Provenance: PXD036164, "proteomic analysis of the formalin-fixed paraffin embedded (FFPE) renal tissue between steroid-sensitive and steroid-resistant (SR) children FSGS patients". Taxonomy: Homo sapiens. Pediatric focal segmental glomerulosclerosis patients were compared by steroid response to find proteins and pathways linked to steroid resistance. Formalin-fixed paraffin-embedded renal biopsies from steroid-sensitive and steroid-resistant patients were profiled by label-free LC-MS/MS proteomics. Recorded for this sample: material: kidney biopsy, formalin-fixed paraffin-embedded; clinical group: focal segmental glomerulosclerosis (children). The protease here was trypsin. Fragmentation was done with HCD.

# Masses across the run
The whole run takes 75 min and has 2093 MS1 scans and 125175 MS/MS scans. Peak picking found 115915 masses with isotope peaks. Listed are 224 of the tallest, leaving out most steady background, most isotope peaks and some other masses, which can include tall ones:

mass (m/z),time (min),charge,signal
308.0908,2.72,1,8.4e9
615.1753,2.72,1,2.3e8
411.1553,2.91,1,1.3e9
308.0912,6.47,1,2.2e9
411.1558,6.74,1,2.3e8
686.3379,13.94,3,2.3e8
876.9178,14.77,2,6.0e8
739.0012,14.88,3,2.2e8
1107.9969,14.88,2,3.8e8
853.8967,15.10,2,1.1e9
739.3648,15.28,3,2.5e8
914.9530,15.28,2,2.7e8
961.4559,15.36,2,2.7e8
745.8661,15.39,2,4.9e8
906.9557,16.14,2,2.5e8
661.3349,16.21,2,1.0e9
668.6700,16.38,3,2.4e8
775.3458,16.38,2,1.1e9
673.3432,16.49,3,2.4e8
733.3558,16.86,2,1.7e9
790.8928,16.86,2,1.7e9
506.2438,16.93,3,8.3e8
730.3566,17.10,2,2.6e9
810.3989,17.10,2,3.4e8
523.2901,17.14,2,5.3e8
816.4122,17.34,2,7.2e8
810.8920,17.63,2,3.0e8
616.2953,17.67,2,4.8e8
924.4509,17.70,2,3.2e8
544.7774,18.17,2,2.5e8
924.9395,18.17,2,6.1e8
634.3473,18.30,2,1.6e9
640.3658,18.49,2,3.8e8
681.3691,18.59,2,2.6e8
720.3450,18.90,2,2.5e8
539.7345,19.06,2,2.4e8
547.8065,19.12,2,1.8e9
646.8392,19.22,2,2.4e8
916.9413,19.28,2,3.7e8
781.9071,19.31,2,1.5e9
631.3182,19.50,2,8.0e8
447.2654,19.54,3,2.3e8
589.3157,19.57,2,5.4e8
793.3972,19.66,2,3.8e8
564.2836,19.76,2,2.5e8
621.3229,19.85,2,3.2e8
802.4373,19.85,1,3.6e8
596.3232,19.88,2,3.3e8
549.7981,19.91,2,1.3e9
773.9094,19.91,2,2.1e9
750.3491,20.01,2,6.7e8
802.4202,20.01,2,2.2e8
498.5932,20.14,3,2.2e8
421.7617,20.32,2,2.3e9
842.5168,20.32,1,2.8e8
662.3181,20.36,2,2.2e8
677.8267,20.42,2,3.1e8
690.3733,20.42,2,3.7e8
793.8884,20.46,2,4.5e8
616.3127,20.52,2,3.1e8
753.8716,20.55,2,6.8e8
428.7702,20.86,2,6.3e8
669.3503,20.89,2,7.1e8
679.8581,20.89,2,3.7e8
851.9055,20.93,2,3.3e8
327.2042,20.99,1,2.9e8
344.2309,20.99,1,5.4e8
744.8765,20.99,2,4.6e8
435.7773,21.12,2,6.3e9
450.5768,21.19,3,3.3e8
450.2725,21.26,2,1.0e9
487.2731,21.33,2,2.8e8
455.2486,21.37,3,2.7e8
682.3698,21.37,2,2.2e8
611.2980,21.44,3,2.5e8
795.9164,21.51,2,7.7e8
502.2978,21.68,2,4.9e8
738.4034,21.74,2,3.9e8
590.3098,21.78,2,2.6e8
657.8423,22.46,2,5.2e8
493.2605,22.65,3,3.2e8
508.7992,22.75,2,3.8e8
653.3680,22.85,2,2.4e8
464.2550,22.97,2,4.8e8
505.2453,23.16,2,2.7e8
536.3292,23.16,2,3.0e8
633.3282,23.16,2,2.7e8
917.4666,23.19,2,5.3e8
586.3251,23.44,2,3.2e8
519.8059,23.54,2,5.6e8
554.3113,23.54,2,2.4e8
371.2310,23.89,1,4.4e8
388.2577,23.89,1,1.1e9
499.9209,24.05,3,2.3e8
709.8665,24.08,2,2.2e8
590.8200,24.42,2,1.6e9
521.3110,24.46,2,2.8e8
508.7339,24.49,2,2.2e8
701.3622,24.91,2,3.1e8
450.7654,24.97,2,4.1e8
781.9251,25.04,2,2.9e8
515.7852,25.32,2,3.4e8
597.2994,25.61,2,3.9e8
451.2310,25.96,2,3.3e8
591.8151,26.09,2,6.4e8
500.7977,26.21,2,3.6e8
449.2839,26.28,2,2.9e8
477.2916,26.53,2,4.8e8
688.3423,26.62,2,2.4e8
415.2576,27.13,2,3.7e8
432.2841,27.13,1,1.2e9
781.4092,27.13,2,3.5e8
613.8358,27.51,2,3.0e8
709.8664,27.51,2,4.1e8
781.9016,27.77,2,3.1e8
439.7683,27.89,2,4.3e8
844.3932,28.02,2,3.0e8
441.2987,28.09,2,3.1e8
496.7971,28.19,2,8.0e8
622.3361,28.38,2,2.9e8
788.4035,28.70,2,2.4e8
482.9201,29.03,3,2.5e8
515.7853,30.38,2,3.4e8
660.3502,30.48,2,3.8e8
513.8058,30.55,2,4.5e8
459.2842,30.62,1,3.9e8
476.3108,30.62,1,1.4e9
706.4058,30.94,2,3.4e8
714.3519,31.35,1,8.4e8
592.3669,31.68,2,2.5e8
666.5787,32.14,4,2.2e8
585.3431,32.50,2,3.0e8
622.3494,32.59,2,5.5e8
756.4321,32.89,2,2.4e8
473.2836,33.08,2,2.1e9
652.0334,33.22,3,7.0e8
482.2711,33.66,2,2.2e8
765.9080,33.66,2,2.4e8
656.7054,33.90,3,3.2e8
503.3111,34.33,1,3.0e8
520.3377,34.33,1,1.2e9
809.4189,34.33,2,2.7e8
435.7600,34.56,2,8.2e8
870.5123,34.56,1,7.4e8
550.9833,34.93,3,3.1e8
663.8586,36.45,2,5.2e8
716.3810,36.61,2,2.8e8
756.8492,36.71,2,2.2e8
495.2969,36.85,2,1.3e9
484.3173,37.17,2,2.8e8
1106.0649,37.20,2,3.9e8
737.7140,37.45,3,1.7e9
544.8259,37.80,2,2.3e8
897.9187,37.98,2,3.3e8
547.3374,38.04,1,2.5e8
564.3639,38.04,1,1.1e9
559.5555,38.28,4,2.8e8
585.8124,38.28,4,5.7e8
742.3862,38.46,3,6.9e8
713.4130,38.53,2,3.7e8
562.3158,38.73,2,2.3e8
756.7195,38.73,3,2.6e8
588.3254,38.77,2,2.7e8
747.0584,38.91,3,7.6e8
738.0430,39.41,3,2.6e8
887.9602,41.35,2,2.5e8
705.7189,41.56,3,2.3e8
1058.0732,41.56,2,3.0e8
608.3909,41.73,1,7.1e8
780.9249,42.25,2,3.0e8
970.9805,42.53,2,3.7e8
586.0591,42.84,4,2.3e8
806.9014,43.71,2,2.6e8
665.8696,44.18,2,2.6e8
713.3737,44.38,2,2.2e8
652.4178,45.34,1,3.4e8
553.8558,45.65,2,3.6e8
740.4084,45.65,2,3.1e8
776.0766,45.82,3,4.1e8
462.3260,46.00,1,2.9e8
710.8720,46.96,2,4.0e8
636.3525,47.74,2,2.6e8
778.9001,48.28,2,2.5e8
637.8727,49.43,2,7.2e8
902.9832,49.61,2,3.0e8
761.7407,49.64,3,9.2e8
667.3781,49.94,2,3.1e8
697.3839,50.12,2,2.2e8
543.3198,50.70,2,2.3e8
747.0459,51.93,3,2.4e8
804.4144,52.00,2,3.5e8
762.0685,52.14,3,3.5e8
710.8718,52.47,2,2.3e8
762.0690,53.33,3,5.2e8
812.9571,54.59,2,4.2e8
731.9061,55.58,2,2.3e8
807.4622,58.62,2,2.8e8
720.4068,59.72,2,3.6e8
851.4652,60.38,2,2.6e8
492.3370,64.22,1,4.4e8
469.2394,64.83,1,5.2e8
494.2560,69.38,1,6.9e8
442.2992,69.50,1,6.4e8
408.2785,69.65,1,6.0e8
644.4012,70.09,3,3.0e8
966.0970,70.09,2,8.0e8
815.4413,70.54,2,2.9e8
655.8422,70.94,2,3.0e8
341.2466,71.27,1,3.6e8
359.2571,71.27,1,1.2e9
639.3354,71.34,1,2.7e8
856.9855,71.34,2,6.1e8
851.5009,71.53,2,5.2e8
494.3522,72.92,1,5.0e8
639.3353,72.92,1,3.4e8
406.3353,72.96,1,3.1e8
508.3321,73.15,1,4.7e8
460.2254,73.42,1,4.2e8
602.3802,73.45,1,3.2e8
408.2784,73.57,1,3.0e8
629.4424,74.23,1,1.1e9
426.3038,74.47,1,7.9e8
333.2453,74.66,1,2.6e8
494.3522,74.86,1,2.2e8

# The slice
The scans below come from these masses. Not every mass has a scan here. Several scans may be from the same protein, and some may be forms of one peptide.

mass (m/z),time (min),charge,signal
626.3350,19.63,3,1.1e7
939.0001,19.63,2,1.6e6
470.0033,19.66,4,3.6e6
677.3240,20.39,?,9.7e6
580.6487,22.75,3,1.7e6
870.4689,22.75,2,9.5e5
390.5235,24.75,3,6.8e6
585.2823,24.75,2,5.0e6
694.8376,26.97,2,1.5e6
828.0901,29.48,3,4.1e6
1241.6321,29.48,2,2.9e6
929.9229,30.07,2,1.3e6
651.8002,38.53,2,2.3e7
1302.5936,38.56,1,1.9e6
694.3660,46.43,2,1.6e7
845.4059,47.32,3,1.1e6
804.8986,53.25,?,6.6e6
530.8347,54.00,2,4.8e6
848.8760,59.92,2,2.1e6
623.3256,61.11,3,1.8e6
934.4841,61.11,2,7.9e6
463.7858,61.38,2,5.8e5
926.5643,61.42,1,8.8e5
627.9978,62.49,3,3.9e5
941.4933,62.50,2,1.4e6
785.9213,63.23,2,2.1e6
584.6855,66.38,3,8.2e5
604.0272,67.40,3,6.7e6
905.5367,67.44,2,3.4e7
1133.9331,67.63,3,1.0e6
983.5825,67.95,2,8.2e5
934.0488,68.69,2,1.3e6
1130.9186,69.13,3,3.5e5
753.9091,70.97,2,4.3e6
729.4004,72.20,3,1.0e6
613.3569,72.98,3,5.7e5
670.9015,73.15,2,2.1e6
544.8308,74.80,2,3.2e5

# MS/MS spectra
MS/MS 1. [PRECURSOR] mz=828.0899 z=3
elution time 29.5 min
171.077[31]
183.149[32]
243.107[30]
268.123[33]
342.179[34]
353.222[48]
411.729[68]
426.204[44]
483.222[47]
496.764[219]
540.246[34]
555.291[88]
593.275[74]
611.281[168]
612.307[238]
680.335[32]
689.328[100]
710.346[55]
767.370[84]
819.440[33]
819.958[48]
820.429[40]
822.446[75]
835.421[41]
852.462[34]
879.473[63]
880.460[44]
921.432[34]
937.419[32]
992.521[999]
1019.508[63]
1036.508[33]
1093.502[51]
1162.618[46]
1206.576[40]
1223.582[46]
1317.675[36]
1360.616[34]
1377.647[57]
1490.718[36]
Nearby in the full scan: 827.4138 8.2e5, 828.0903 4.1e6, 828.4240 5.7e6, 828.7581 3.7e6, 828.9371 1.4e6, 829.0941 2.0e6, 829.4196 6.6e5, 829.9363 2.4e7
Ions assigned: 555.291 y5 | 612.307 y6 +G | 822.446 y8 +PI | 411.729 y8^2 | 879.473 y9 +G | 992.521 y10 +P[Oxidation] | 496.764 y10^2 | 1162.618 y12 +GI | 171.077 b2 +GP[Oxidation] | 1206.576 b14 | 1377.647 b16 +NG | 689.328 b16^2 | 1490.718 b17 +I | 1360.616 b16-17 | 243.107 internal GAN
Proposed sequence: GP[Oxidation]P[Oxidation]GPVGPSGKDGANGIP[Oxidation]GPIGP[Oxidation]P[Oxidation]GPR
Chance of being right: 15%
Next best: GP[Oxidation]P[Oxidation]GPVGPSGKDGANGIP[Oxidation]GPIGPP[Oxidation]GP[Oxidation]R (15%)
Source protein: Collagen alpha-1(II) chain (COL2A1, P02458), if the peptide is right

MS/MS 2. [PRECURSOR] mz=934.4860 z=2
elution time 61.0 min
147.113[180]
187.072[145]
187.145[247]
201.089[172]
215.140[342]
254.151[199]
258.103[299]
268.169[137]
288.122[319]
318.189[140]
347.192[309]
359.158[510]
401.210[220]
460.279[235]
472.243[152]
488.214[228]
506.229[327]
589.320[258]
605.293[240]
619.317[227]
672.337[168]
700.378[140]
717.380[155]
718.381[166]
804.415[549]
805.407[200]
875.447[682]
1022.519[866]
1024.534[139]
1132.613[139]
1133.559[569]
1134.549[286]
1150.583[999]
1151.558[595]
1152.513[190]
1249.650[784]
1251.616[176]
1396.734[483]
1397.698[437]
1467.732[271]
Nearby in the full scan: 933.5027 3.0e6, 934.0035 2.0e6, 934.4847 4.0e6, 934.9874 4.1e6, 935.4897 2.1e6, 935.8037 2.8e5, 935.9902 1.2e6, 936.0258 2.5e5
Ions assigned: 147.113 y1 +K | 347.192 y3 +AE | 460.279 y4 +L | 589.320 y5 +E | 717.380 y6 +Q | 804.415 y7 +S | 875.447 y8 +A | 1022.519 y9 +F | 1150.583 y10 +Q | 1249.650 y11 +V | 1396.734 y12 +F | 215.140 b2 +IT | 401.210 b4 +GE | 472.243 b5 +A | 619.317 b6 +F | 718.381 b7 +V | 254.151 b3-18 | 700.378 b7-18 | 1133.559 b11-18 | 1134.549 b11-17 | 187.145 a2 | 187.072 internal GE | 201.089 internal EA | 288.122 internal TGE | 359.158 internal TGEA
Proposed sequence: ITGEAFVQFASQELAEK
Chance of being right: 99%
Source protein: Heterogeneous nuclear ribonucleoprotein F (HNRNPF, P52597)

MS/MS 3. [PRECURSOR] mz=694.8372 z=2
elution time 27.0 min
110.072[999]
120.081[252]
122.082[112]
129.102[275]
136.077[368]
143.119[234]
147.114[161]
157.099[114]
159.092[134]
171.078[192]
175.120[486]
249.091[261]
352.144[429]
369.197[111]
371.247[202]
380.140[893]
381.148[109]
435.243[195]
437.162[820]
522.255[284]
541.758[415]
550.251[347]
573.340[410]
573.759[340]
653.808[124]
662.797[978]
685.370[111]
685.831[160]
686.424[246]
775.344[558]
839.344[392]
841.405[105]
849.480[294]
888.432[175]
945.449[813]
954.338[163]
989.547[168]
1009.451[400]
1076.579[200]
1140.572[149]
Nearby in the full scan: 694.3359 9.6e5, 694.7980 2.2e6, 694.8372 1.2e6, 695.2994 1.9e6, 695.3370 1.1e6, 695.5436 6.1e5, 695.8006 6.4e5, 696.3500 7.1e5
Ions assigned: 175.120 y1 +R | 573.340 y5 | 686.424 y6 +L | 849.480 y7 +Y | 1140.572 y10 +SGM[Oxidation] | 249.091 b2 +M[Oxidation]T | 989.547 y9-64 | 1076.579 y10-64 | 685.831 precursor-18^2 | 136.077 Imm-Y
Proposed sequence: M[Oxidation]TSGM[Oxidation]YLGEIVR
Chance of being right: 90%
Source protein: Hexokinase HKDC1 (HKDC1, Q2TB90)

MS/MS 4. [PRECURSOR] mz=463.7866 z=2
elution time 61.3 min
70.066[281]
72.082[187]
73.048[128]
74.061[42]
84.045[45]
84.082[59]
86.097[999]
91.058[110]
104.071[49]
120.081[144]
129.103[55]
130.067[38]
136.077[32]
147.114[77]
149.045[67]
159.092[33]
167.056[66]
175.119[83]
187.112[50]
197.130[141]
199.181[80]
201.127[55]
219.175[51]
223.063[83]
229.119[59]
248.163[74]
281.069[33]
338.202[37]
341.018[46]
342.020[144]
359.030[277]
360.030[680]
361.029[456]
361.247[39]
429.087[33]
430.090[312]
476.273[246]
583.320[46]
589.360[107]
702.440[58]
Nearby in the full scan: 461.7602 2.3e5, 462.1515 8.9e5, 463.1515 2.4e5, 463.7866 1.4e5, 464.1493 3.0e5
Ions assigned: 147.114 y1 +K | 248.163 y2 +T | 361.247 y3 +L | 476.273 y4 +D | 589.360 y5 +I | 702.440 y6 +L | 129.103 y1-18 | 84.045 a1 | 197.130 a2 | 74.061 Imm-T | 84.082 Imm-K-17 | 86.097 Imm-L/I
Proposed sequence: [Gln->pyro-Glu]-QILIDLTK
Chance of being right: 99%
Source protein: Hexokinase HKDC1 (HKDC1, Q2TB90)

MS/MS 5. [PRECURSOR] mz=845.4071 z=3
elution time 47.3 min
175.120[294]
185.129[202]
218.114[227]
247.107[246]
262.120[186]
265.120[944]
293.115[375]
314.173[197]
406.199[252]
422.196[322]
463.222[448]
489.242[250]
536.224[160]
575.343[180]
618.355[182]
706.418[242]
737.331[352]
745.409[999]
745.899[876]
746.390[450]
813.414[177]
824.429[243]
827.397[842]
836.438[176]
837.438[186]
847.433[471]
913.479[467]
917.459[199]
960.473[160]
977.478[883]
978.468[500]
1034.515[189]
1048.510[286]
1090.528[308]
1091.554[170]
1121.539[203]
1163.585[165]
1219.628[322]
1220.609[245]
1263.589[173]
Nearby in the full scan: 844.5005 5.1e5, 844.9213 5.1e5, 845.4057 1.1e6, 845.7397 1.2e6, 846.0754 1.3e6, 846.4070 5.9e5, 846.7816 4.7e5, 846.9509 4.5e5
Ions assigned: 618.355 y5 | 977.478 y8 +PM[Oxidation]D | 489.242 y8^2 | 1219.628 y10 +EL | 824.429 y14^2 | 917.459 y16^2 +GE | 1121.539 y20^2 | 293.115 b2 +EY | 913.479 y8-64 | 536.224 b5-18 | 265.120 a2 | 262.120 internal FGG
Proposed sequence: EYFGGFGEVESIELPM[Oxidation]DNK[Methyl]TNK
Chance of being right: 25%
Next best: EYFGGFGEVESIELP[Oxidation]MDNK[Methyl]TNK (5%)
Source protein: Heterogeneous nuclear ribonucleoprotein D0 (HNRNPD, Q14103), if the peptide is right

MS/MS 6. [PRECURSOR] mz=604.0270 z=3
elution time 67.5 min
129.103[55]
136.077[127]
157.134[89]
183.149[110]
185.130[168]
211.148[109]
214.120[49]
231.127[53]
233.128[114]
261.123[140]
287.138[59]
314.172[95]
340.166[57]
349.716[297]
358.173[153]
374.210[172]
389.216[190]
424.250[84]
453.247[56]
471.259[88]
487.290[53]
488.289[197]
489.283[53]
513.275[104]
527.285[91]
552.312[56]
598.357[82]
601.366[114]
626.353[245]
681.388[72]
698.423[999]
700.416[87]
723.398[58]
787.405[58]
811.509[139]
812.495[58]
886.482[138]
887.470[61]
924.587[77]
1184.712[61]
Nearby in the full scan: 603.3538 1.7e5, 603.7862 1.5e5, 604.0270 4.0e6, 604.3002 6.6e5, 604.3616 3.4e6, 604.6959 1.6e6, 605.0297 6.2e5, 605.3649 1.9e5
Ions assigned: 389.216 y3 +NQK | 488.289 y4 +V | 601.366 y5 +L | 698.423 y6 +P | 349.716 y6^2 | 811.509 y7 +L | 924.587 y8 +L | 1184.712 y10 +PY | 185.130 b2 +IA | 314.172 b3 +E | 527.285 b6 +VGG | 626.353 b7 +V | 723.398 b8 +P | 886.482 b9 +Y | 129.103 y1-18 | 471.259 y4-17 | 681.388 y6-17 | 157.134 a2 | 598.357 precursor-17^3 | 214.120 internal VN | 233.128 internal PY-28 | 261.123 internal PY | 374.210 internal PYL | 136.077 Imm-Y
Proposed sequence: IAEVGGVPYLLPLVNQK
Chance of being right: 99%
Source protein: Ester hydrolase C11orf54 (C11orf54, Q9H0W9)

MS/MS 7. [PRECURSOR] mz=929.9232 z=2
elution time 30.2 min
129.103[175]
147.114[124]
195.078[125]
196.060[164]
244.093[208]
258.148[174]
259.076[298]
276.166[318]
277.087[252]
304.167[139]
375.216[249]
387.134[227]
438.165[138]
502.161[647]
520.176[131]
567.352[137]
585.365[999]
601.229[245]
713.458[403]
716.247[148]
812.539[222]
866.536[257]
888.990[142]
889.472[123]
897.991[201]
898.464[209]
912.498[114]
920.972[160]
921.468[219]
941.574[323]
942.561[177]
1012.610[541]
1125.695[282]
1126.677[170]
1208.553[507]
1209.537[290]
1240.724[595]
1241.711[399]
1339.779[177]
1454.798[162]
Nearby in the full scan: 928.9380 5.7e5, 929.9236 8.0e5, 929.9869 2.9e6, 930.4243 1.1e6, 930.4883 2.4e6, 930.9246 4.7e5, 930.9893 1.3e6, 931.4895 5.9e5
Ions assigned: no ion series assigned
Proposed sequence: none found

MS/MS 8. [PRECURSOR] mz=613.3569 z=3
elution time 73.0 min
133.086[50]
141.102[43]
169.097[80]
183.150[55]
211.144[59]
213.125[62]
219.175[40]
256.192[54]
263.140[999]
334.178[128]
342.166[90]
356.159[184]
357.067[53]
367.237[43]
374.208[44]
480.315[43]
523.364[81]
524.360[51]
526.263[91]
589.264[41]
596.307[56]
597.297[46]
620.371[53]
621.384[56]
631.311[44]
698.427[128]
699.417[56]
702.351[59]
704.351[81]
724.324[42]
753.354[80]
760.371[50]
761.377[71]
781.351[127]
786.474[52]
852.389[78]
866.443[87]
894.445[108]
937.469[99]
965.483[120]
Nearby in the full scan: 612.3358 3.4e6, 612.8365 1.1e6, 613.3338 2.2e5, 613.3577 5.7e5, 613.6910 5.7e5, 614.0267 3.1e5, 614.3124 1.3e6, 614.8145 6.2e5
Ions assigned: 698.427 y6 | 699.417 y13^2 | 213.125 b2 +[Formyl]-IA | 342.166 b3 +E
Proposed sequence: [Formyl]-IAEVGGVPYLLPLVNQK
Chance of being right: 25%
Source protein: Ester hydrolase C11orf54 (C11orf54, Q9H0W9), if the peptide is right

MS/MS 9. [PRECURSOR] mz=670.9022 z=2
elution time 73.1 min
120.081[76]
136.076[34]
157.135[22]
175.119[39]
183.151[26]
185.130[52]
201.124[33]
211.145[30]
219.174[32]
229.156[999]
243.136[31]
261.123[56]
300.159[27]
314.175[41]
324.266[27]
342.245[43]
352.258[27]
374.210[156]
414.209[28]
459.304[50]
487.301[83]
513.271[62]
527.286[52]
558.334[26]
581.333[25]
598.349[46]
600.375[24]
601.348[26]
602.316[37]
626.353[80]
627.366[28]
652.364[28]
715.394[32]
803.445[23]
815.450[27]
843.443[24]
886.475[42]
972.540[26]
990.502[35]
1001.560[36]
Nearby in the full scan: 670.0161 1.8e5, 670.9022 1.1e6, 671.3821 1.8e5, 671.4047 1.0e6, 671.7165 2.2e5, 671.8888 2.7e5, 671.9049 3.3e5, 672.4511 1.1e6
Against scan 6, the neutral mass is about 469.27 Da lighter. The peaks in common include scan 6's b2, b3, b6, b7 and b9. Shifted by that mass: that scan's y6 to 229.156 (y2 here), y7 to 342.245 (y3 here).
Ions assigned: 229.156 y2 +PL | 342.245 y3 +L | 185.130 b2 +IA | 314.175 b3 +E | 527.286 b6 +VGG | 626.353 b7 +V | 886.475 b9 +PY | 211.145 y2-18 | 157.135 a2 | 261.123 internal PY | 300.159 internal AEV | 374.210 internal PYL | 136.076 Imm-Y
Proposed sequence: IAEVGGVPYLLPL
Chance of being right: 99%
Source protein: Ester hydrolase C11orf54 (C11orf54, Q9H0W9)

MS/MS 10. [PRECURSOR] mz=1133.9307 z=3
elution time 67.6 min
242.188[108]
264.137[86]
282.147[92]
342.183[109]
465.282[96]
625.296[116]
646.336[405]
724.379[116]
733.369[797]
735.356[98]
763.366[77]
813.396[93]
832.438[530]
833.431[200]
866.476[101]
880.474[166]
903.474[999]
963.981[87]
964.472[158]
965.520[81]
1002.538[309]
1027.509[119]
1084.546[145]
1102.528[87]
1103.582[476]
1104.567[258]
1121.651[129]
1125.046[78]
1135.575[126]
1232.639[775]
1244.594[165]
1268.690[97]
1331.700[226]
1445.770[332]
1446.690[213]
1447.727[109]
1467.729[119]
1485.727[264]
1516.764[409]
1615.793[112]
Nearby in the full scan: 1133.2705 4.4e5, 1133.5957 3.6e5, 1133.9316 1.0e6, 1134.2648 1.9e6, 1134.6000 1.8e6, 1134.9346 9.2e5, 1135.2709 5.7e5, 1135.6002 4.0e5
Ions assigned: 646.336 y5 | 733.369 y6 +S | 832.438 y7 +V | 903.474 y8 +A | 1002.538 y9 +V | 1103.582 y10 +T | 1232.639 y11 +E | 1331.700 y12 +V | 1445.770 y13 +N | 1516.764 y14 +A | 242.188 b2 +LK | 866.476 b8 | 1121.651 b11 +VGV | 1268.690 b12 +F | 1485.727 b14 +GC[Carbamidomethyl] | 1084.546 b21^2 | 1467.729 b14-18 | 833.431 b16-18^2 | 342.183 internal PPF | 625.296 internal PPFPAD
Proposed sequence: LKPPFPADVGVFGC[Carbamidomethyl]PTTVANVETVAVSPTIC[Carbamidomethyl]R
Chance of being right: 90%
Source protein: NADH dehydrogenase [ubiquinone] flavoprotein 1, mitochondrial (NDUFV1, P49821)

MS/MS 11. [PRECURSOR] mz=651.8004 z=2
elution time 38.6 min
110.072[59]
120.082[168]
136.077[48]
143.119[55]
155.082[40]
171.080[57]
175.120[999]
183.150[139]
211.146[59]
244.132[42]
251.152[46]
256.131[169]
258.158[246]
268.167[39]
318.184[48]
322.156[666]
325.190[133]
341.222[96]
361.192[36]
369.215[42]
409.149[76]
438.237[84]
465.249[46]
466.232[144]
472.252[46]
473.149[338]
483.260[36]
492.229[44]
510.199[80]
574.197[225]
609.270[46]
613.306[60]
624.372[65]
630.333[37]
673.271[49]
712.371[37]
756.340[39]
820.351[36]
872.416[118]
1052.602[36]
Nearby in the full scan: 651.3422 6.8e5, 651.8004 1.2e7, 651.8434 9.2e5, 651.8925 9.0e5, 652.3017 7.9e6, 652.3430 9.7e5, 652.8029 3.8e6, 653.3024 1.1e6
Ions assigned: 175.120 y1 +R | 322.156 y2 +M[Oxidation] | 473.149 y3 +C[Trioxidation] | 574.197 y4 +T | 673.271 y5 +V | 820.351 y6 +F | 256.131 b3 +TGP | 369.215 b4 +L | 483.260 b5 +N | 630.333 b6 +F | 258.158 y2-64 | 409.149 y3-64 | 510.199 y4-64 | 609.270 y5-64 | 756.340 y6-64 | 465.249 b5-18 | 466.232 b5-17 | 613.306 b6-17 | 712.371 b7-17 | 341.222 a4 | 155.082 internal GP | 183.150 internal PL-28 | 211.146 internal PL | 268.167 internal GPL | 325.190 internal PLN | 361.192 internal NFV | 120.082 Imm-F
Proposed sequence: TGPLNFVTC[Trioxidation]M[Oxidation]R
Chance of being right: 90%
Source protein: Ester hydrolase C11orf54 (C11orf54, Q9H0W9)

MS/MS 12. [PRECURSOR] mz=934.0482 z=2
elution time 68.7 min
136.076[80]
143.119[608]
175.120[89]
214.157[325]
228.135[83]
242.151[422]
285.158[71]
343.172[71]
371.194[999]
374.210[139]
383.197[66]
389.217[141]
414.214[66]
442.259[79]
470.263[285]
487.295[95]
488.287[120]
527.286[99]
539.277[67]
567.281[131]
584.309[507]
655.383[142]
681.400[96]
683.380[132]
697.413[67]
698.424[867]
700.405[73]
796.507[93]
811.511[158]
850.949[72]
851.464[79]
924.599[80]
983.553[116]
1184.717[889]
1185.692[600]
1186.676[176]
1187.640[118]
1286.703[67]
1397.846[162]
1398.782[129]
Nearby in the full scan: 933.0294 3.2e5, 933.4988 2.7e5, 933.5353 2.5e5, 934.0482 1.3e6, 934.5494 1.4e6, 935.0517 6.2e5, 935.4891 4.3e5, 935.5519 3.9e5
Against scan 6, the neutral mass is about 57.02 Da heavier. Recurring here: scan 6's y3, y4, y6, y7, y8 and y10. Shifted by that mass: that scan's b2 to 242.151, b3 to 371.194, b6 to 584.309, b7 to 683.380.
Ions assigned: 389.217 y3 +NQK | 488.287 y4 +V | 698.424 y6 +PL | 811.511 y7 +L | 924.599 y8 +L | 1184.717 y10 +PY | 1397.846 y13 +GGV | 242.151 b2 +[Carbamidomethyl]-IA | 371.194 b3 +E | 470.263 b4 +V | 527.286 b5 +G | 584.309 b6 +G | 683.380 b7 +V | 681.400 y6-17 | 143.119 a1 | 214.157 a2 | 655.383 a7 | 374.210 internal PYL | 487.295 internal PYLL | 136.076 Imm-Y
Proposed sequence: [Carbamidomethyl]-IAEVGGVPYLLPLVNQK
Chance of being right: 75%
Source protein: Ester hydrolase C11orf54 (C11orf54, Q9H0W9), if the peptide is right

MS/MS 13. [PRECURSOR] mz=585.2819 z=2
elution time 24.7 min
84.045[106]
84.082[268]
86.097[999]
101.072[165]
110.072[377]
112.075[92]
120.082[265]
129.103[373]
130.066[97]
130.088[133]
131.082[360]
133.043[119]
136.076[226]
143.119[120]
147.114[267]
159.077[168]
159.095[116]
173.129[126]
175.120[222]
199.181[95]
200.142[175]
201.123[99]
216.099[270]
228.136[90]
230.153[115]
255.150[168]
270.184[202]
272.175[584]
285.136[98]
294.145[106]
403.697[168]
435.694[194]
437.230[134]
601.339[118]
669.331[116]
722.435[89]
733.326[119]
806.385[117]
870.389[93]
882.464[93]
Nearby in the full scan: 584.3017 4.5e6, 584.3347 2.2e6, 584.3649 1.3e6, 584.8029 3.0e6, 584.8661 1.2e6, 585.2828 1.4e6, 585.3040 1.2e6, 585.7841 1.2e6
Ions assigned: 147.114 y1 +K | 294.145 y2 +M[Oxidation] | 733.326 y5 +FYE | 870.389 y6 +H | 435.694 y6^2 | 437.230 b3 +WLH | 129.103 y1-18 | 130.088 y1-17 | 806.385 y6-64 | 403.697 y6-64^2 | 272.175 a2 | 285.136 internal HF | 84.045 Imm-E-18 | 84.082 Imm-K-17 | 86.097 Imm-L/I | 110.072 Imm-H | 120.082 Imm-F | 136.076 Imm-Y
Proposed sequence: WLHFYEM[Oxidation]K
Chance of being right: 99%
Source protein: Ester hydrolase C11orf54 (C11orf54, Q9H0W9)

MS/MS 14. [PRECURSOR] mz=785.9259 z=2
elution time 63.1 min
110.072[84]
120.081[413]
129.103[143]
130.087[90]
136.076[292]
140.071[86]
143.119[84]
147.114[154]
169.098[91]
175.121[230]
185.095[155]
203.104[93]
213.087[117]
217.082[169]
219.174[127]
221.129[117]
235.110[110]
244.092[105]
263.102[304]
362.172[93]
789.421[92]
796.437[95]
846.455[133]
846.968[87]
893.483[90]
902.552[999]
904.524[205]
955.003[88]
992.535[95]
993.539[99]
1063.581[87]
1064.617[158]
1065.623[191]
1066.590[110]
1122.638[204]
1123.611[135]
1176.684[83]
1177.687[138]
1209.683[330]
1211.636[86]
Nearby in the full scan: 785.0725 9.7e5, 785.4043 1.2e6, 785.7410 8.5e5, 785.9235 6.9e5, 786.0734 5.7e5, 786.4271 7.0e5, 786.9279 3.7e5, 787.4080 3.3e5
Ions assigned: 175.121 y1 +R | 902.552 y7 | 1065.623 y8 +Y | 1122.638 y9 +G | 1209.683 y10 +S | 263.102 b2 +FD | 362.172 b3 +V | 235.110 a2 | 120.081 Imm-F | 136.076 Imm-Y
Proposed sequence: FDVSGYPTLK[Formyl]IFR
Chance of being right: 85%
Source protein: Protein disulfide-isomerase A4 (PDIA4, P13667)

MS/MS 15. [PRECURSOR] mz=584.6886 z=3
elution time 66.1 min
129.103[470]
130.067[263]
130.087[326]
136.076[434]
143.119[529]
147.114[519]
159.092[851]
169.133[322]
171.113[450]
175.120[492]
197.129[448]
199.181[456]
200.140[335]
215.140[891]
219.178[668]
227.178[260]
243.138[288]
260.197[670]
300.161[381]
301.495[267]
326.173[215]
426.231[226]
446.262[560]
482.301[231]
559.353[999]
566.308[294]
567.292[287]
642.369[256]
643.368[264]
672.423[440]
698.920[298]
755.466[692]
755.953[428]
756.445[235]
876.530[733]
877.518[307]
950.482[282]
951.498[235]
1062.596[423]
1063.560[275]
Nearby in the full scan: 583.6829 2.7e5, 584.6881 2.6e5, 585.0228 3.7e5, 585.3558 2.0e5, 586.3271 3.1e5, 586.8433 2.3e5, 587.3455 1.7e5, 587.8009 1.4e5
Ions assigned: 147.114 y1 +K | 260.197 y2 +I | 446.262 y4 +GE | 559.353 y5 +L | 672.423 y6 +I | 642.369 y11^2 | 698.920 y12^2 +L | 755.466 y13^2 +L | 243.138 b2 +EI | 129.103 y1-18 | 130.087 y1-17 | 876.530 b8-18 | 877.518 b8-17 | 1062.596 b9-18 | 215.140 a2 | 143.119 internal LG-28 | 171.113 internal LG | 199.181 internal IL-28 | 227.178 internal IL | 159.092 Imm-W
Proposed sequence: EILLK[Dimethyl]GPDWILGEIK
Chance of being right: 85%
Source protein: NADH dehydrogenase [ubiquinone] flavoprotein 1, mitochondrial (NDUFV1, P49821)

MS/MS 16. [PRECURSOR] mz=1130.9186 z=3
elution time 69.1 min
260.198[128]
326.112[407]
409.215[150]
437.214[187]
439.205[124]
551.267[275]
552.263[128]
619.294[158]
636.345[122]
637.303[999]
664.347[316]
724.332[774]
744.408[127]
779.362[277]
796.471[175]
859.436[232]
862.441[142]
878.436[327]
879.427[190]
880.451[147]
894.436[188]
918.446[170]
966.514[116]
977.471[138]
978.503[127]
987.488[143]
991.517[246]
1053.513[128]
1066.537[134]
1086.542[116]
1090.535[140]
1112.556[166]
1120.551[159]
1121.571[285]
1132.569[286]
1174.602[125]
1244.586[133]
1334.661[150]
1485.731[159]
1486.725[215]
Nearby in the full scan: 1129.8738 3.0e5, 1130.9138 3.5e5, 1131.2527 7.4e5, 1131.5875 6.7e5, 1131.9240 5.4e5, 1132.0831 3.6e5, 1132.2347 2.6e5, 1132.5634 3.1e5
Ions assigned: 326.112 y2 +C[Trioxidation]R | 439.205 y3 +I | 637.303 y5 +PT | 724.332 y6 +S | 894.436 y8 +AV | 1485.731 b14 | 619.294 y5-18 | 1053.513 y20-17^2 | 1486.725 b14 M+1
Proposed sequence: LKPPFPADVGVFGC[Carbamidomethyl]PTTVANVETVAVSPTIC[Trioxidation]R
Chance of being right: 40%
Source protein: NADH dehydrogenase [ubiquinone] flavoprotein 1, mitochondrial (NDUFV1, P49821), if the peptide is right

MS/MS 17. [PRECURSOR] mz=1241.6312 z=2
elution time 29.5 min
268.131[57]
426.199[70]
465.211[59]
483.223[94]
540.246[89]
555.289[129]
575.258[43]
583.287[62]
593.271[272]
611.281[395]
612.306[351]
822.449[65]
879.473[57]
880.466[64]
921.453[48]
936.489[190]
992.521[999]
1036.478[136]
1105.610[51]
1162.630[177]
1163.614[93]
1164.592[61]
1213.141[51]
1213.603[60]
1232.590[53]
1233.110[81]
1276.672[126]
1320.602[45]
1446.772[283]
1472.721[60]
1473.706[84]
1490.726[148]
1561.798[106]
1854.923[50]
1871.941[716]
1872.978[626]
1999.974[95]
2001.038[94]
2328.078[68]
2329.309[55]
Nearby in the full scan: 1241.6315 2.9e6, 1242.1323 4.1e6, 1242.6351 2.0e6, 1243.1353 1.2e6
Ions assigned: 555.289 y5 | 612.306 y6 +G | 822.449 y8 +PI | 879.473 y9 +G | 992.521 y10 +P[Oxidation] | 1105.610 y11 +I | 1162.630 y12 +G | 1276.672 y13 +N | 1164.592 y25^2 | 268.131 b3 +GPP[Oxidation] | 1320.602 b15 | 1490.726 b17 +GI | 1871.941 y20-17 | 1472.721 b17-18 | 1473.706 b17-17 | 1233.110 precursor-17^2
Proposed sequence: GPP[Oxidation]GP[Oxidation]VGPSGKDGANGIP[Oxidation]GPIGP[Oxidation]P[Oxidation]GPR
Chance of being right: 10%
Next best: GPP[Oxidation]GP[Oxidation]VGPSGKDGANGIP[Oxidation]GPIGPP[Oxidation]GP[Oxidation]R (10%); GPP[Oxidation]GPVGP[Oxidation]SGKDGANGIP[Oxidation]GPIGP[Oxidation]P[Oxidation]GPR (10%); GPP[Oxidation]GPVGP[Oxidation]SGKDGANGIP[Oxidation]GPIGPP[Oxidation]GP[Oxidation]R (10%)
Source protein: Collagen alpha-1(II) chain (COL2A1, P02458), if the peptide is right

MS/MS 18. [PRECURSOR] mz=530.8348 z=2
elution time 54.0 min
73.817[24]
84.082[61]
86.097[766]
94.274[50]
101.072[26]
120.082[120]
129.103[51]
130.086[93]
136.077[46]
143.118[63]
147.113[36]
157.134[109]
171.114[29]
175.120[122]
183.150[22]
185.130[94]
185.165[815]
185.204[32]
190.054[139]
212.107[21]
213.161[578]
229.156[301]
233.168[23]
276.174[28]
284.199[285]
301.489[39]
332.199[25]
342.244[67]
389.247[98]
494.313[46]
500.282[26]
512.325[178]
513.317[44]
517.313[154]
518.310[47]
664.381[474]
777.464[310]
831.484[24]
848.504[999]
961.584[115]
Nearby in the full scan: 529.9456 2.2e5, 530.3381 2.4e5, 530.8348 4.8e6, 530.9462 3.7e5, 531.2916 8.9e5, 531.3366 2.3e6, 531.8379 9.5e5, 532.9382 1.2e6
Ions assigned: 175.120 y1 +R | 389.247 y3 +LT | 517.313 y4 +Q | 664.381 y5 +F | 777.464 y6 +L | 848.504 y7 +A | 961.584 y8 +L | 213.161 b2 +VL | 284.199 b3 +A | 500.282 y4-17 | 831.484 y7-17 | 185.165 a2 | 157.134 internal LA-28 | 185.130 internal LA | 332.199 internal ALF | 86.097 Imm-L/I | 101.072 Imm-Q | 120.082 Imm-F
Proposed sequence: VLALFQLTR
Chance of being right: 99%
Source protein: Hexokinase HKDC1 (HKDC1, Q2TB90)

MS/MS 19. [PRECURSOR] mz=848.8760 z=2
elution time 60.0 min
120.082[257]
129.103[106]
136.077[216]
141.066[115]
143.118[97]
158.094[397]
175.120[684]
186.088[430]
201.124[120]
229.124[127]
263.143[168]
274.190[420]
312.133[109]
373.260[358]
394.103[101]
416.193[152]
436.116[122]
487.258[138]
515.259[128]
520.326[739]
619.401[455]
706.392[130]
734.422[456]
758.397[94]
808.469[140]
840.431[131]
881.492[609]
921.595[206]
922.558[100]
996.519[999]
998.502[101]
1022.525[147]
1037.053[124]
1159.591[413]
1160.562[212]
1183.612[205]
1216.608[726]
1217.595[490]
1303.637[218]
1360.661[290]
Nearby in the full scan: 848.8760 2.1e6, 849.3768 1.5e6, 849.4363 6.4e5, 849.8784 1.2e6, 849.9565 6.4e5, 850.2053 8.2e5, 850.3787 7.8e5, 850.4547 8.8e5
Ions assigned: 175.120 y1 +R | 274.190 y2 +V | 373.260 y3 +V | 520.326 y4 +F | 619.401 y5 +V | 734.422 y6 +D | 881.492 y7 +F | 996.519 y8 +D | 1159.591 y9 +Y | 1216.608 y10 +G | 1303.637 y11 +S | 1360.661 y12 +G | 186.088 b2 +NA | 394.103 b4 +C[Trioxidation]G | 158.094 a2 | 120.082 Imm-F | 136.077 Imm-Y
Proposed sequence: NAC[Trioxidation]GSGYDFDVFVVR
Chance of being right: 90%
Source protein: NADH dehydrogenase [ubiquinone] flavoprotein 1, mitochondrial (NDUFV1, P49821)

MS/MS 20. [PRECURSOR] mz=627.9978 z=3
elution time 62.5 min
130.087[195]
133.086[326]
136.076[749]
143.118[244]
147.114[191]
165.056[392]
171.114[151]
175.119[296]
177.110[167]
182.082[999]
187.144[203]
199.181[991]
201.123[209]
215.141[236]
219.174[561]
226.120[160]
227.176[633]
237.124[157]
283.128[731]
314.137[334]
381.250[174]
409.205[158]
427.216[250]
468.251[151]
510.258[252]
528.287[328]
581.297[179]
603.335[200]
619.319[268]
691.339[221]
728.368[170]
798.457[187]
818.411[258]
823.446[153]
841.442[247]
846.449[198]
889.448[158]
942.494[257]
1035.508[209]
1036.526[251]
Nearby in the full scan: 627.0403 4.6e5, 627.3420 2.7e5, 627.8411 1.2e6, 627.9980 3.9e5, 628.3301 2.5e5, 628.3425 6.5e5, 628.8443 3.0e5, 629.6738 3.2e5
Ions assigned: 147.114 y1 +K | 603.335 y5 | 818.411 y7 +SQ | 889.448 y8 +A | 1036.526 y9 +F | 215.141 b2 +IT | 619.319 b6 | 846.449 b8 +VQ | 130.087 y1-17 | 510.258 y9-17^2 | 187.144 a2
Proposed sequence: ITGEAFVQFASQELAE[Methyl]K
Chance of being right: 20%
Next best: ITGEAFVQFASQE[Methyl]LAEK (20%)
Source protein: Heterogeneous nuclear ribonucleoprotein F (HNRNPF, P52597), if the peptide is right

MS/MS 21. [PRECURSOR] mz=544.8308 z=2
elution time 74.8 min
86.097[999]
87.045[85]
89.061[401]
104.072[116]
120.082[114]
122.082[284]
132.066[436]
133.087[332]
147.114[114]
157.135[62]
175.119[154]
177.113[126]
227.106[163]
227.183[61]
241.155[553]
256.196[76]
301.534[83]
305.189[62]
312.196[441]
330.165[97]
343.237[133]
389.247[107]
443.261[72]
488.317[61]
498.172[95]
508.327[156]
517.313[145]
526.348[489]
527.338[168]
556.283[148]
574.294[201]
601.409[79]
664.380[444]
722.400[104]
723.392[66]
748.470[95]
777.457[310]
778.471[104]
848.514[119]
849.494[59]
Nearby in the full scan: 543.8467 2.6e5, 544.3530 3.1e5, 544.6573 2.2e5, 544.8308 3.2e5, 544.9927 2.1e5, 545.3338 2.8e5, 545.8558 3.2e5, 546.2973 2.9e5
Compared with scan 18, this peptide measures about 27.99 Da heavier. Shared peaks include that scan's y1, y3, y4, y5, y6 and y7. Shifted by that mass: scan 18's b2 to 241.155, b3 to 312.196.
Ions assigned: 175.119 y1 +R | 389.247 y3 +LT | 517.313 y4 +Q | 664.380 y5 +F | 777.457 y6 +L | 848.514 y7 +A | 241.155 b2 +[Formyl]-VL | 312.196 b3 +A | 86.097 Imm-L/I | 120.082 Imm-F
Proposed sequence: [Formyl]-VLALFQLTR
Chance of being right: 85%
Source protein: Hexokinase HKDC1 (HKDC1, Q2TB90)

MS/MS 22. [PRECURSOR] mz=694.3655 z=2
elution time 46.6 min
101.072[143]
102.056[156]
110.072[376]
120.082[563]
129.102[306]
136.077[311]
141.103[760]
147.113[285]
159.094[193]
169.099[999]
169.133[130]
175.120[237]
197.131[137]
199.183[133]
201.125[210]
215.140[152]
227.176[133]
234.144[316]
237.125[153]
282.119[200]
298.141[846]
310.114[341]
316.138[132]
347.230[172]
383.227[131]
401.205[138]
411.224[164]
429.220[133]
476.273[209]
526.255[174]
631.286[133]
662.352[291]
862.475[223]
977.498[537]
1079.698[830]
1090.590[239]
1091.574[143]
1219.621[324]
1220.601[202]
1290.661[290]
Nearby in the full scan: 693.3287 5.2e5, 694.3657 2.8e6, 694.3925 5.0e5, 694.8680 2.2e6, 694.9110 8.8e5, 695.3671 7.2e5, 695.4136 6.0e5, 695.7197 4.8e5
Ions assigned: 147.113 y1 +K | 234.144 y2 +S | 347.230 y3 +I | 476.273 y4 +E | 662.352 y5 +W | 862.475 y7 +SL | 977.498 y8 +D | 1090.590 y9 +I | 1219.621 y10 +E | 1290.661 y11 +A | 169.099 b2 +PA | 298.141 b3 +E | 411.224 b4 +I | 526.255 b5 +D | 129.102 y1-18 | 141.103 a2 | 383.227 a4 | 201.125 internal SL | 102.056 Imm-E | 159.094 Imm-W
Proposed sequence: PAEIDSLWEISK
Chance of being right: 99%
Source protein: NADH dehydrogenase [ubiquinone] flavoprotein 1, mitochondrial (NDUFV1, P49821)

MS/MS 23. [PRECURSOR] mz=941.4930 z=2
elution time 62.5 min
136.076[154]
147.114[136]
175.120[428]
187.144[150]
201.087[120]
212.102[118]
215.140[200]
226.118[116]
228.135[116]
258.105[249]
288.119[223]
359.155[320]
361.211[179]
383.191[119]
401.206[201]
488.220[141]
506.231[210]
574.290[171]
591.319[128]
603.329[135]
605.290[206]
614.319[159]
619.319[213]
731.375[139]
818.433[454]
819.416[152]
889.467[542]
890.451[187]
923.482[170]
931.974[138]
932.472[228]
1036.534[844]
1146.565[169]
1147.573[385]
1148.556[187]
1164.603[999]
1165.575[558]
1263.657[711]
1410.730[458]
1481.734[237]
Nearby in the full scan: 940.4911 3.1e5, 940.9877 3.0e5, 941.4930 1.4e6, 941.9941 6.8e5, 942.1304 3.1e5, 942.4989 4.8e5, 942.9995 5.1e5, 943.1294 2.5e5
Compared with scan 2, this peptide measures about 14.01 Da heavier. Recurring here: scan 2's b2, b4, b6 and y1. Moved by the same mass: scan 2's y3 to 361.211, y5 to 603.329, y7 to 818.433, y8 to 889.467, y9 to 1036.534.
Ions assigned: 147.114 y1 +K | 361.211 y3 +AE[Methyl] | 603.329 y5 +EL | 818.433 y7 +SQ | 889.467 y8 +A | 1036.534 y9 +F | 1164.603 y10 +Q | 1263.657 y11 +V | 1410.730 y12 +F | 215.140 b2 +IT | 401.206 b4 +GE | 619.319 b6 +AF | 1146.565 y10-18 | 1147.573 y10-17 | 574.290 y10-17^2 | 383.191 b4-18 | 187.144 a2 | 591.319 a6 | 932.472 precursor-18^2 | 201.087 internal EA | 228.135 internal VQ | 288.119 internal TGE
Proposed sequence: ITGEAFVQFASQELAE[Methyl]K
Chance of being right: 85%
Source protein: Heterogeneous nuclear ribonucleoprotein F (HNRNPF, P52597)

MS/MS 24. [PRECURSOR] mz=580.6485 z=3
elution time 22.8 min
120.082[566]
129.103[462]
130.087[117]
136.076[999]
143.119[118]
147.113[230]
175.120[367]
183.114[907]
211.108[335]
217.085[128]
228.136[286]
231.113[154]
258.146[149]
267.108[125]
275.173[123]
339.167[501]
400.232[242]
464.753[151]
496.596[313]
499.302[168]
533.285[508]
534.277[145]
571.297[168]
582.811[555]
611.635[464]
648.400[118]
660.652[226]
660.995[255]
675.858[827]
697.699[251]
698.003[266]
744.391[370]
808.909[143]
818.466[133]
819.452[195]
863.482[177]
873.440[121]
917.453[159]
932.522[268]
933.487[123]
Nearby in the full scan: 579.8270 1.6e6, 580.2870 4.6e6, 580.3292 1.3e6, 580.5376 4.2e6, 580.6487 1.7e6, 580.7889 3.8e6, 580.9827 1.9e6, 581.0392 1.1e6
Ions assigned: 147.113 y1 +K | 275.173 y2 +Q | 648.400 y5 +FII | 863.482 y8 +GGT | 534.277 y10^2 +GM[Oxidation] | 129.103 y1-18 | 130.087 y1-17 | 258.146 y2-17 | 120.082 Imm-F | 136.076 Imm-Y
Proposed sequence: YGNKPIGM[Oxidation]GGTFIIQK
Chance of being right: 85%
Source protein: Ester hydrolase C11orf54 (C11orf54, Q9H0W9)

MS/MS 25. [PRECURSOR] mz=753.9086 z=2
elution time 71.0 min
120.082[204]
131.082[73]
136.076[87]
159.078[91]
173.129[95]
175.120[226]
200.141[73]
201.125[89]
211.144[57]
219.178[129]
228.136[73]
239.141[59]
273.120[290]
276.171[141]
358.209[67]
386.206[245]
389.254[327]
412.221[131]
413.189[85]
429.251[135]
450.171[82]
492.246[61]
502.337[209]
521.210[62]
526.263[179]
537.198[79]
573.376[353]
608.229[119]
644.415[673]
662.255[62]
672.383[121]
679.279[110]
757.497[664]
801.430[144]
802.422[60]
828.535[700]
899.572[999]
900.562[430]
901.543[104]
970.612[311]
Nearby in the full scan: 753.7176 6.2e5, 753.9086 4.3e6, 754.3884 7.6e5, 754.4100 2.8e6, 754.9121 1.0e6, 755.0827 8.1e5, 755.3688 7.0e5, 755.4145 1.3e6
Ions assigned: 175.120 y1 +R | 276.171 y2 +T | 389.254 y3 +L | 502.337 y4 +I | 573.376 y5 +A | 644.415 y6 +A | 757.497 y7 +L | 828.535 y8 +A | 899.572 y9 +A | 970.612 y10 +A | 159.078 b2 +SA | 273.120 b3 +N | 386.206 b4 +L | 537.198 b5 +C[Trioxidation] | 679.279 b7 +AA | 662.255 b7-17 | 131.082 a2 | 358.209 a4 | 200.141 internal NL-28 | 228.136 internal NL | 450.171 internal ANLC[Trioxidation]
Proposed sequence: SANLC[Trioxidation]AAALAAILTR
Chance of being right: 90%
Source protein: Hexokinase HKDC1 (HKDC1, Q2TB90)

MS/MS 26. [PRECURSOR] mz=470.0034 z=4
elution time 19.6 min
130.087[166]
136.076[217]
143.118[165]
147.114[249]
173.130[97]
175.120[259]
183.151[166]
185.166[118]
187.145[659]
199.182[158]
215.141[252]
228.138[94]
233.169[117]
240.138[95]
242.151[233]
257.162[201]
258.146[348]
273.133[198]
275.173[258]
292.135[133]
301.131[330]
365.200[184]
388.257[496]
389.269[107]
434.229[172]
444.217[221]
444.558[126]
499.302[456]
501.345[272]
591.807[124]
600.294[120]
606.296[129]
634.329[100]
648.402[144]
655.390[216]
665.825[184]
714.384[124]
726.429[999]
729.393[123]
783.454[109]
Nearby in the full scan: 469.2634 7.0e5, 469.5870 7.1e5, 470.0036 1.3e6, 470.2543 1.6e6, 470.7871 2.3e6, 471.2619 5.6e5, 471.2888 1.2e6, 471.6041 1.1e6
Ions assigned: 147.114 y1 +K | 275.173 y2 +Q | 388.257 y3 +I | 501.345 y4 +I | 301.131 b2 +HY | 600.294 b5 +GNK | 434.229 b8^2 +PIG | 130.087 y1-17 | 257.162 y2-18 | 258.146 y2-17 | 292.135 b5-17^2 | 273.133 a2 | 136.076 Imm-Y
Proposed sequence: HYGNKPIGM[Oxidation]GGTFIIQK
Chance of being right: 99%
Source protein: Ester hydrolase C11orf54 (C11orf54, Q9H0W9)

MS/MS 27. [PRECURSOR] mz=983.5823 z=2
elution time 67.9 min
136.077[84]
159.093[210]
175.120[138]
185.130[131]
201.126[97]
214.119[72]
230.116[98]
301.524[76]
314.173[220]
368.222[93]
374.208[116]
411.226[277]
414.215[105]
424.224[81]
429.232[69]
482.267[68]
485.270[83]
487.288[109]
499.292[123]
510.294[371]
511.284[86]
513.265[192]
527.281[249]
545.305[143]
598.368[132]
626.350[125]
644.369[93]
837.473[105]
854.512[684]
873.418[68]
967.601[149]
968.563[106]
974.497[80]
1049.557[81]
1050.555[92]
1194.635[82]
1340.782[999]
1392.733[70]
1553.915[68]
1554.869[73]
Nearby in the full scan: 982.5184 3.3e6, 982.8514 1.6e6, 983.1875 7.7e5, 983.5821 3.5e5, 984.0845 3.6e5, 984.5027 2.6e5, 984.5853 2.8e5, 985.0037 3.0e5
Compared with scan 6, this peptide measures about 156.09 Da heavier. Shared peaks include that scan's b2, b3, b6 and b7. Moved by the same mass: that scan's y3 to 545.305 (y4 here), y4 to 644.369 (y5 here), y6 to 854.512 (y7 here), y7 to 967.601 (y8 here), y10 to 1340.782 (y11 here).
Ions assigned: 545.305 y4 | 644.369 y5 +V | 854.512 y7 +PL | 967.601 y8 +L | 1340.782 y11 +PYL | 1553.915 y14 +GGV | 185.130 b2 +IA | 314.173 b3 +E | 527.281 b6 +VGG | 626.350 b7 +V | 837.473 y7-17 | 499.292 a6 | 214.119 internal VN | 374.208 internal PYL | 136.077 Imm-Y
Proposed sequence: IAEVGGVPYLLPLVNQK[Formyl]K
Chance of being right: 80%
Next best: IAEVGGVPYLLPLVNQKK[Formyl] (5%)
Source protein: Ester hydrolase C11orf54 (C11orf54, Q9H0W9)

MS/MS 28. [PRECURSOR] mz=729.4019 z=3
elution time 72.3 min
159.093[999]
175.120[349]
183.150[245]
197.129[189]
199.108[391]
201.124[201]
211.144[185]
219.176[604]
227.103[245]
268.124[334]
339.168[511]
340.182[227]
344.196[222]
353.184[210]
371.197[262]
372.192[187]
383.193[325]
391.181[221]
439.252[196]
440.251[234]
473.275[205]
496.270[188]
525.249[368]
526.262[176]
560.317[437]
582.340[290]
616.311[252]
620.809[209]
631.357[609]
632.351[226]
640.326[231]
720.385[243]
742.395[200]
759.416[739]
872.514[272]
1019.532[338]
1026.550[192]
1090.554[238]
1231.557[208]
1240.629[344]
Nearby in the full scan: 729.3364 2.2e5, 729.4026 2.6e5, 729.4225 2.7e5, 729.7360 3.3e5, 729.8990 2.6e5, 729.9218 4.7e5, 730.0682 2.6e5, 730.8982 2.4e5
Ions assigned: 175.120 y1 +R | 473.275 y5 | 560.317 y6 +S | 631.357 y7 +A | 759.416 y8 +Q | 1019.532 y10 +M[Oxidation]I | 1090.554 y11 +A | 640.326 b7 | 742.395 y8-17 | 371.197 y8-18^2 | 344.196 internal PVF | 383.193 internal PLGD
Proposed sequence: GSPLGDIPVFIAM[Oxidation]IQASGVAAR
Chance of being right: 90%
Source protein: InaD-like protein (PATJ, Q8NI35)

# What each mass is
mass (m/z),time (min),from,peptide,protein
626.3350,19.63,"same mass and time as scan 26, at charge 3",HYGNKPIGM[Oxidation]GGTFIIQK,C11orf54
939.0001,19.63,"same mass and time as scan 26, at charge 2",HYGNKPIGM[Oxidation]GGTFIIQK,C11orf54
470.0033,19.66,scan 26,HYGNKPIGM[Oxidation]GGTFIIQK,C11orf54
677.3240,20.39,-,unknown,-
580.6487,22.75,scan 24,YGNKPIGM[Oxidation]GGTFIIQK,C11orf54
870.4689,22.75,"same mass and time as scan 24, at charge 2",YGNKPIGM[Oxidation]GGTFIIQK,C11orf54
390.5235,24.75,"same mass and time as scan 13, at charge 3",WLHFYEM[Oxidation]K,C11orf54
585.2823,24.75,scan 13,WLHFYEM[Oxidation]K,C11orf54
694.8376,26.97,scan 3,M[Oxidation]TSGM[Oxidation]YLGEIVR,HKDC1
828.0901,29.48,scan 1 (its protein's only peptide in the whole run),GP[Oxidation]P[Oxidation]GPVGPSGKDGANGIP[Oxidation]GPIGP[Oxidation]P[Oxidation]GPR (only a guess),"COL2A1, if the peptide is right (rests on one peptide)"
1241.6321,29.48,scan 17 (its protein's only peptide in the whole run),GPP[Oxidation]GP[Oxidation]VGPSGKDGANGIP[Oxidation]GPIGP[Oxidation]P[Oxidation]GPR (only a guess),"COL2A1, if the peptide is right (rests on one peptide)"
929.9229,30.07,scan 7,unknown,-
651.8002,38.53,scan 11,TGPLNFVTC[Trioxidation]M[Oxidation]R,C11orf54
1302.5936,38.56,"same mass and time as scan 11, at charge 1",TGPLNFVTC[Trioxidation]M[Oxidation]R,C11orf54
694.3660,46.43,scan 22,PAEIDSLWEISK,NDUFV1
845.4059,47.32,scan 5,EYFGGFGEVESIELPM[Oxidation]DNK[Methyl]TNK (only a guess),"HNRNPD, if the peptide is right"
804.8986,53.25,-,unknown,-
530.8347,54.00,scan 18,VLALFQLTR,HKDC1
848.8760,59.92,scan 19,NAC[Trioxidation]GSGYDFDVFVVR,NDUFV1
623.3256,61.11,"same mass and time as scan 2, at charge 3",ITGEAFVQFASQELAEK,HNRNPF
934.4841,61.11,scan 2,ITGEAFVQFASQELAEK,HNRNPF
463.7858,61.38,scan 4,[Gln->pyro-Glu]-QILIDLTK,HKDC1
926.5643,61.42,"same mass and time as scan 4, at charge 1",[Gln->pyro-Glu]-QILIDLTK,HKDC1
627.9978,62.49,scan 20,ITGEAFVQFASQELAE[Methyl]K (only a guess),"HNRNPF, if the peptide is right"
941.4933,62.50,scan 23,ITGEAFVQFASQELAE[Methyl]K,HNRNPF
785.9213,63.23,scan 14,FDVSGYPTLK[Formyl]IFR,PDIA4
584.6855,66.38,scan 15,EILLK[Dimethyl]GPDWILGEIK,NDUFV1
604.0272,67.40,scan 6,IAEVGGVPYLLPLVNQK,C11orf54
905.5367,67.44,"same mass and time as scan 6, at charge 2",IAEVGGVPYLLPLVNQK,C11orf54
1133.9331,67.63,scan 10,LKPPFPADVGVFGC[Carbamidomethyl]PTTVANVETVAVSPTIC[Carbamidomethyl]R,NDUFV1
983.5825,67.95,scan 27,IAEVGGVPYLLPLVNQK[Formyl]K (site uncertain),C11orf54
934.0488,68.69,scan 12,[Carbamidomethyl]-IAEVGGVPYLLPLVNQK (uncertain),"C11orf54, if the peptide is right"
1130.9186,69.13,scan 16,LKPPFPADVGVFGC[Carbamidomethyl]PTTVANVETVAVSPTIC[Trioxidation]R (only a guess),"NDUFV1, if the peptide is right"
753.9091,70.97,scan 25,SANLC[Trioxidation]AAALAAILTR,HKDC1
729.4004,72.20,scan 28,GSPLGDIPVFIAM[Oxidation]IQASGVAAR,PATJ
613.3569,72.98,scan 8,[Formyl]-IAEVGGVPYLLPLVNQK (only a guess),"C11orf54, if the peptide is right"
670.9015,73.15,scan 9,IAEVGGVPYLLPL,C11orf54
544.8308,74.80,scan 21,[Formyl]-VLALFQLTR,HKDC1

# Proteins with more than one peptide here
- Scans 3, 4, 18, 21 and 25: 4 peptides of Hexokinase HKDC1 (HKDC1, Q2TB90). These scans cover residues 382-396, 473-481 and 743-762 of its 917 residues.
- Scans 6, 9, 11, 13, 24, 26 and 27: 7 peptides of Ester hydrolase C11orf54 (C11orf54, Q9H0W9). These scans cover residues 59-76, 179-189, 195-211 and 237-244 of its 315 residues. Scans 8 and 12 may belong here too.
- Scans 10, 15, 19 and 22: 4 peptides of NADH dehydrogenase [ubiquinone] flavoprotein 1, mitochondrial (NDUFV1, P49821). These scans cover residues 67-81, 185-199, 225-256 and 406-417 of its 464 residues. Scan 16 may belong here too.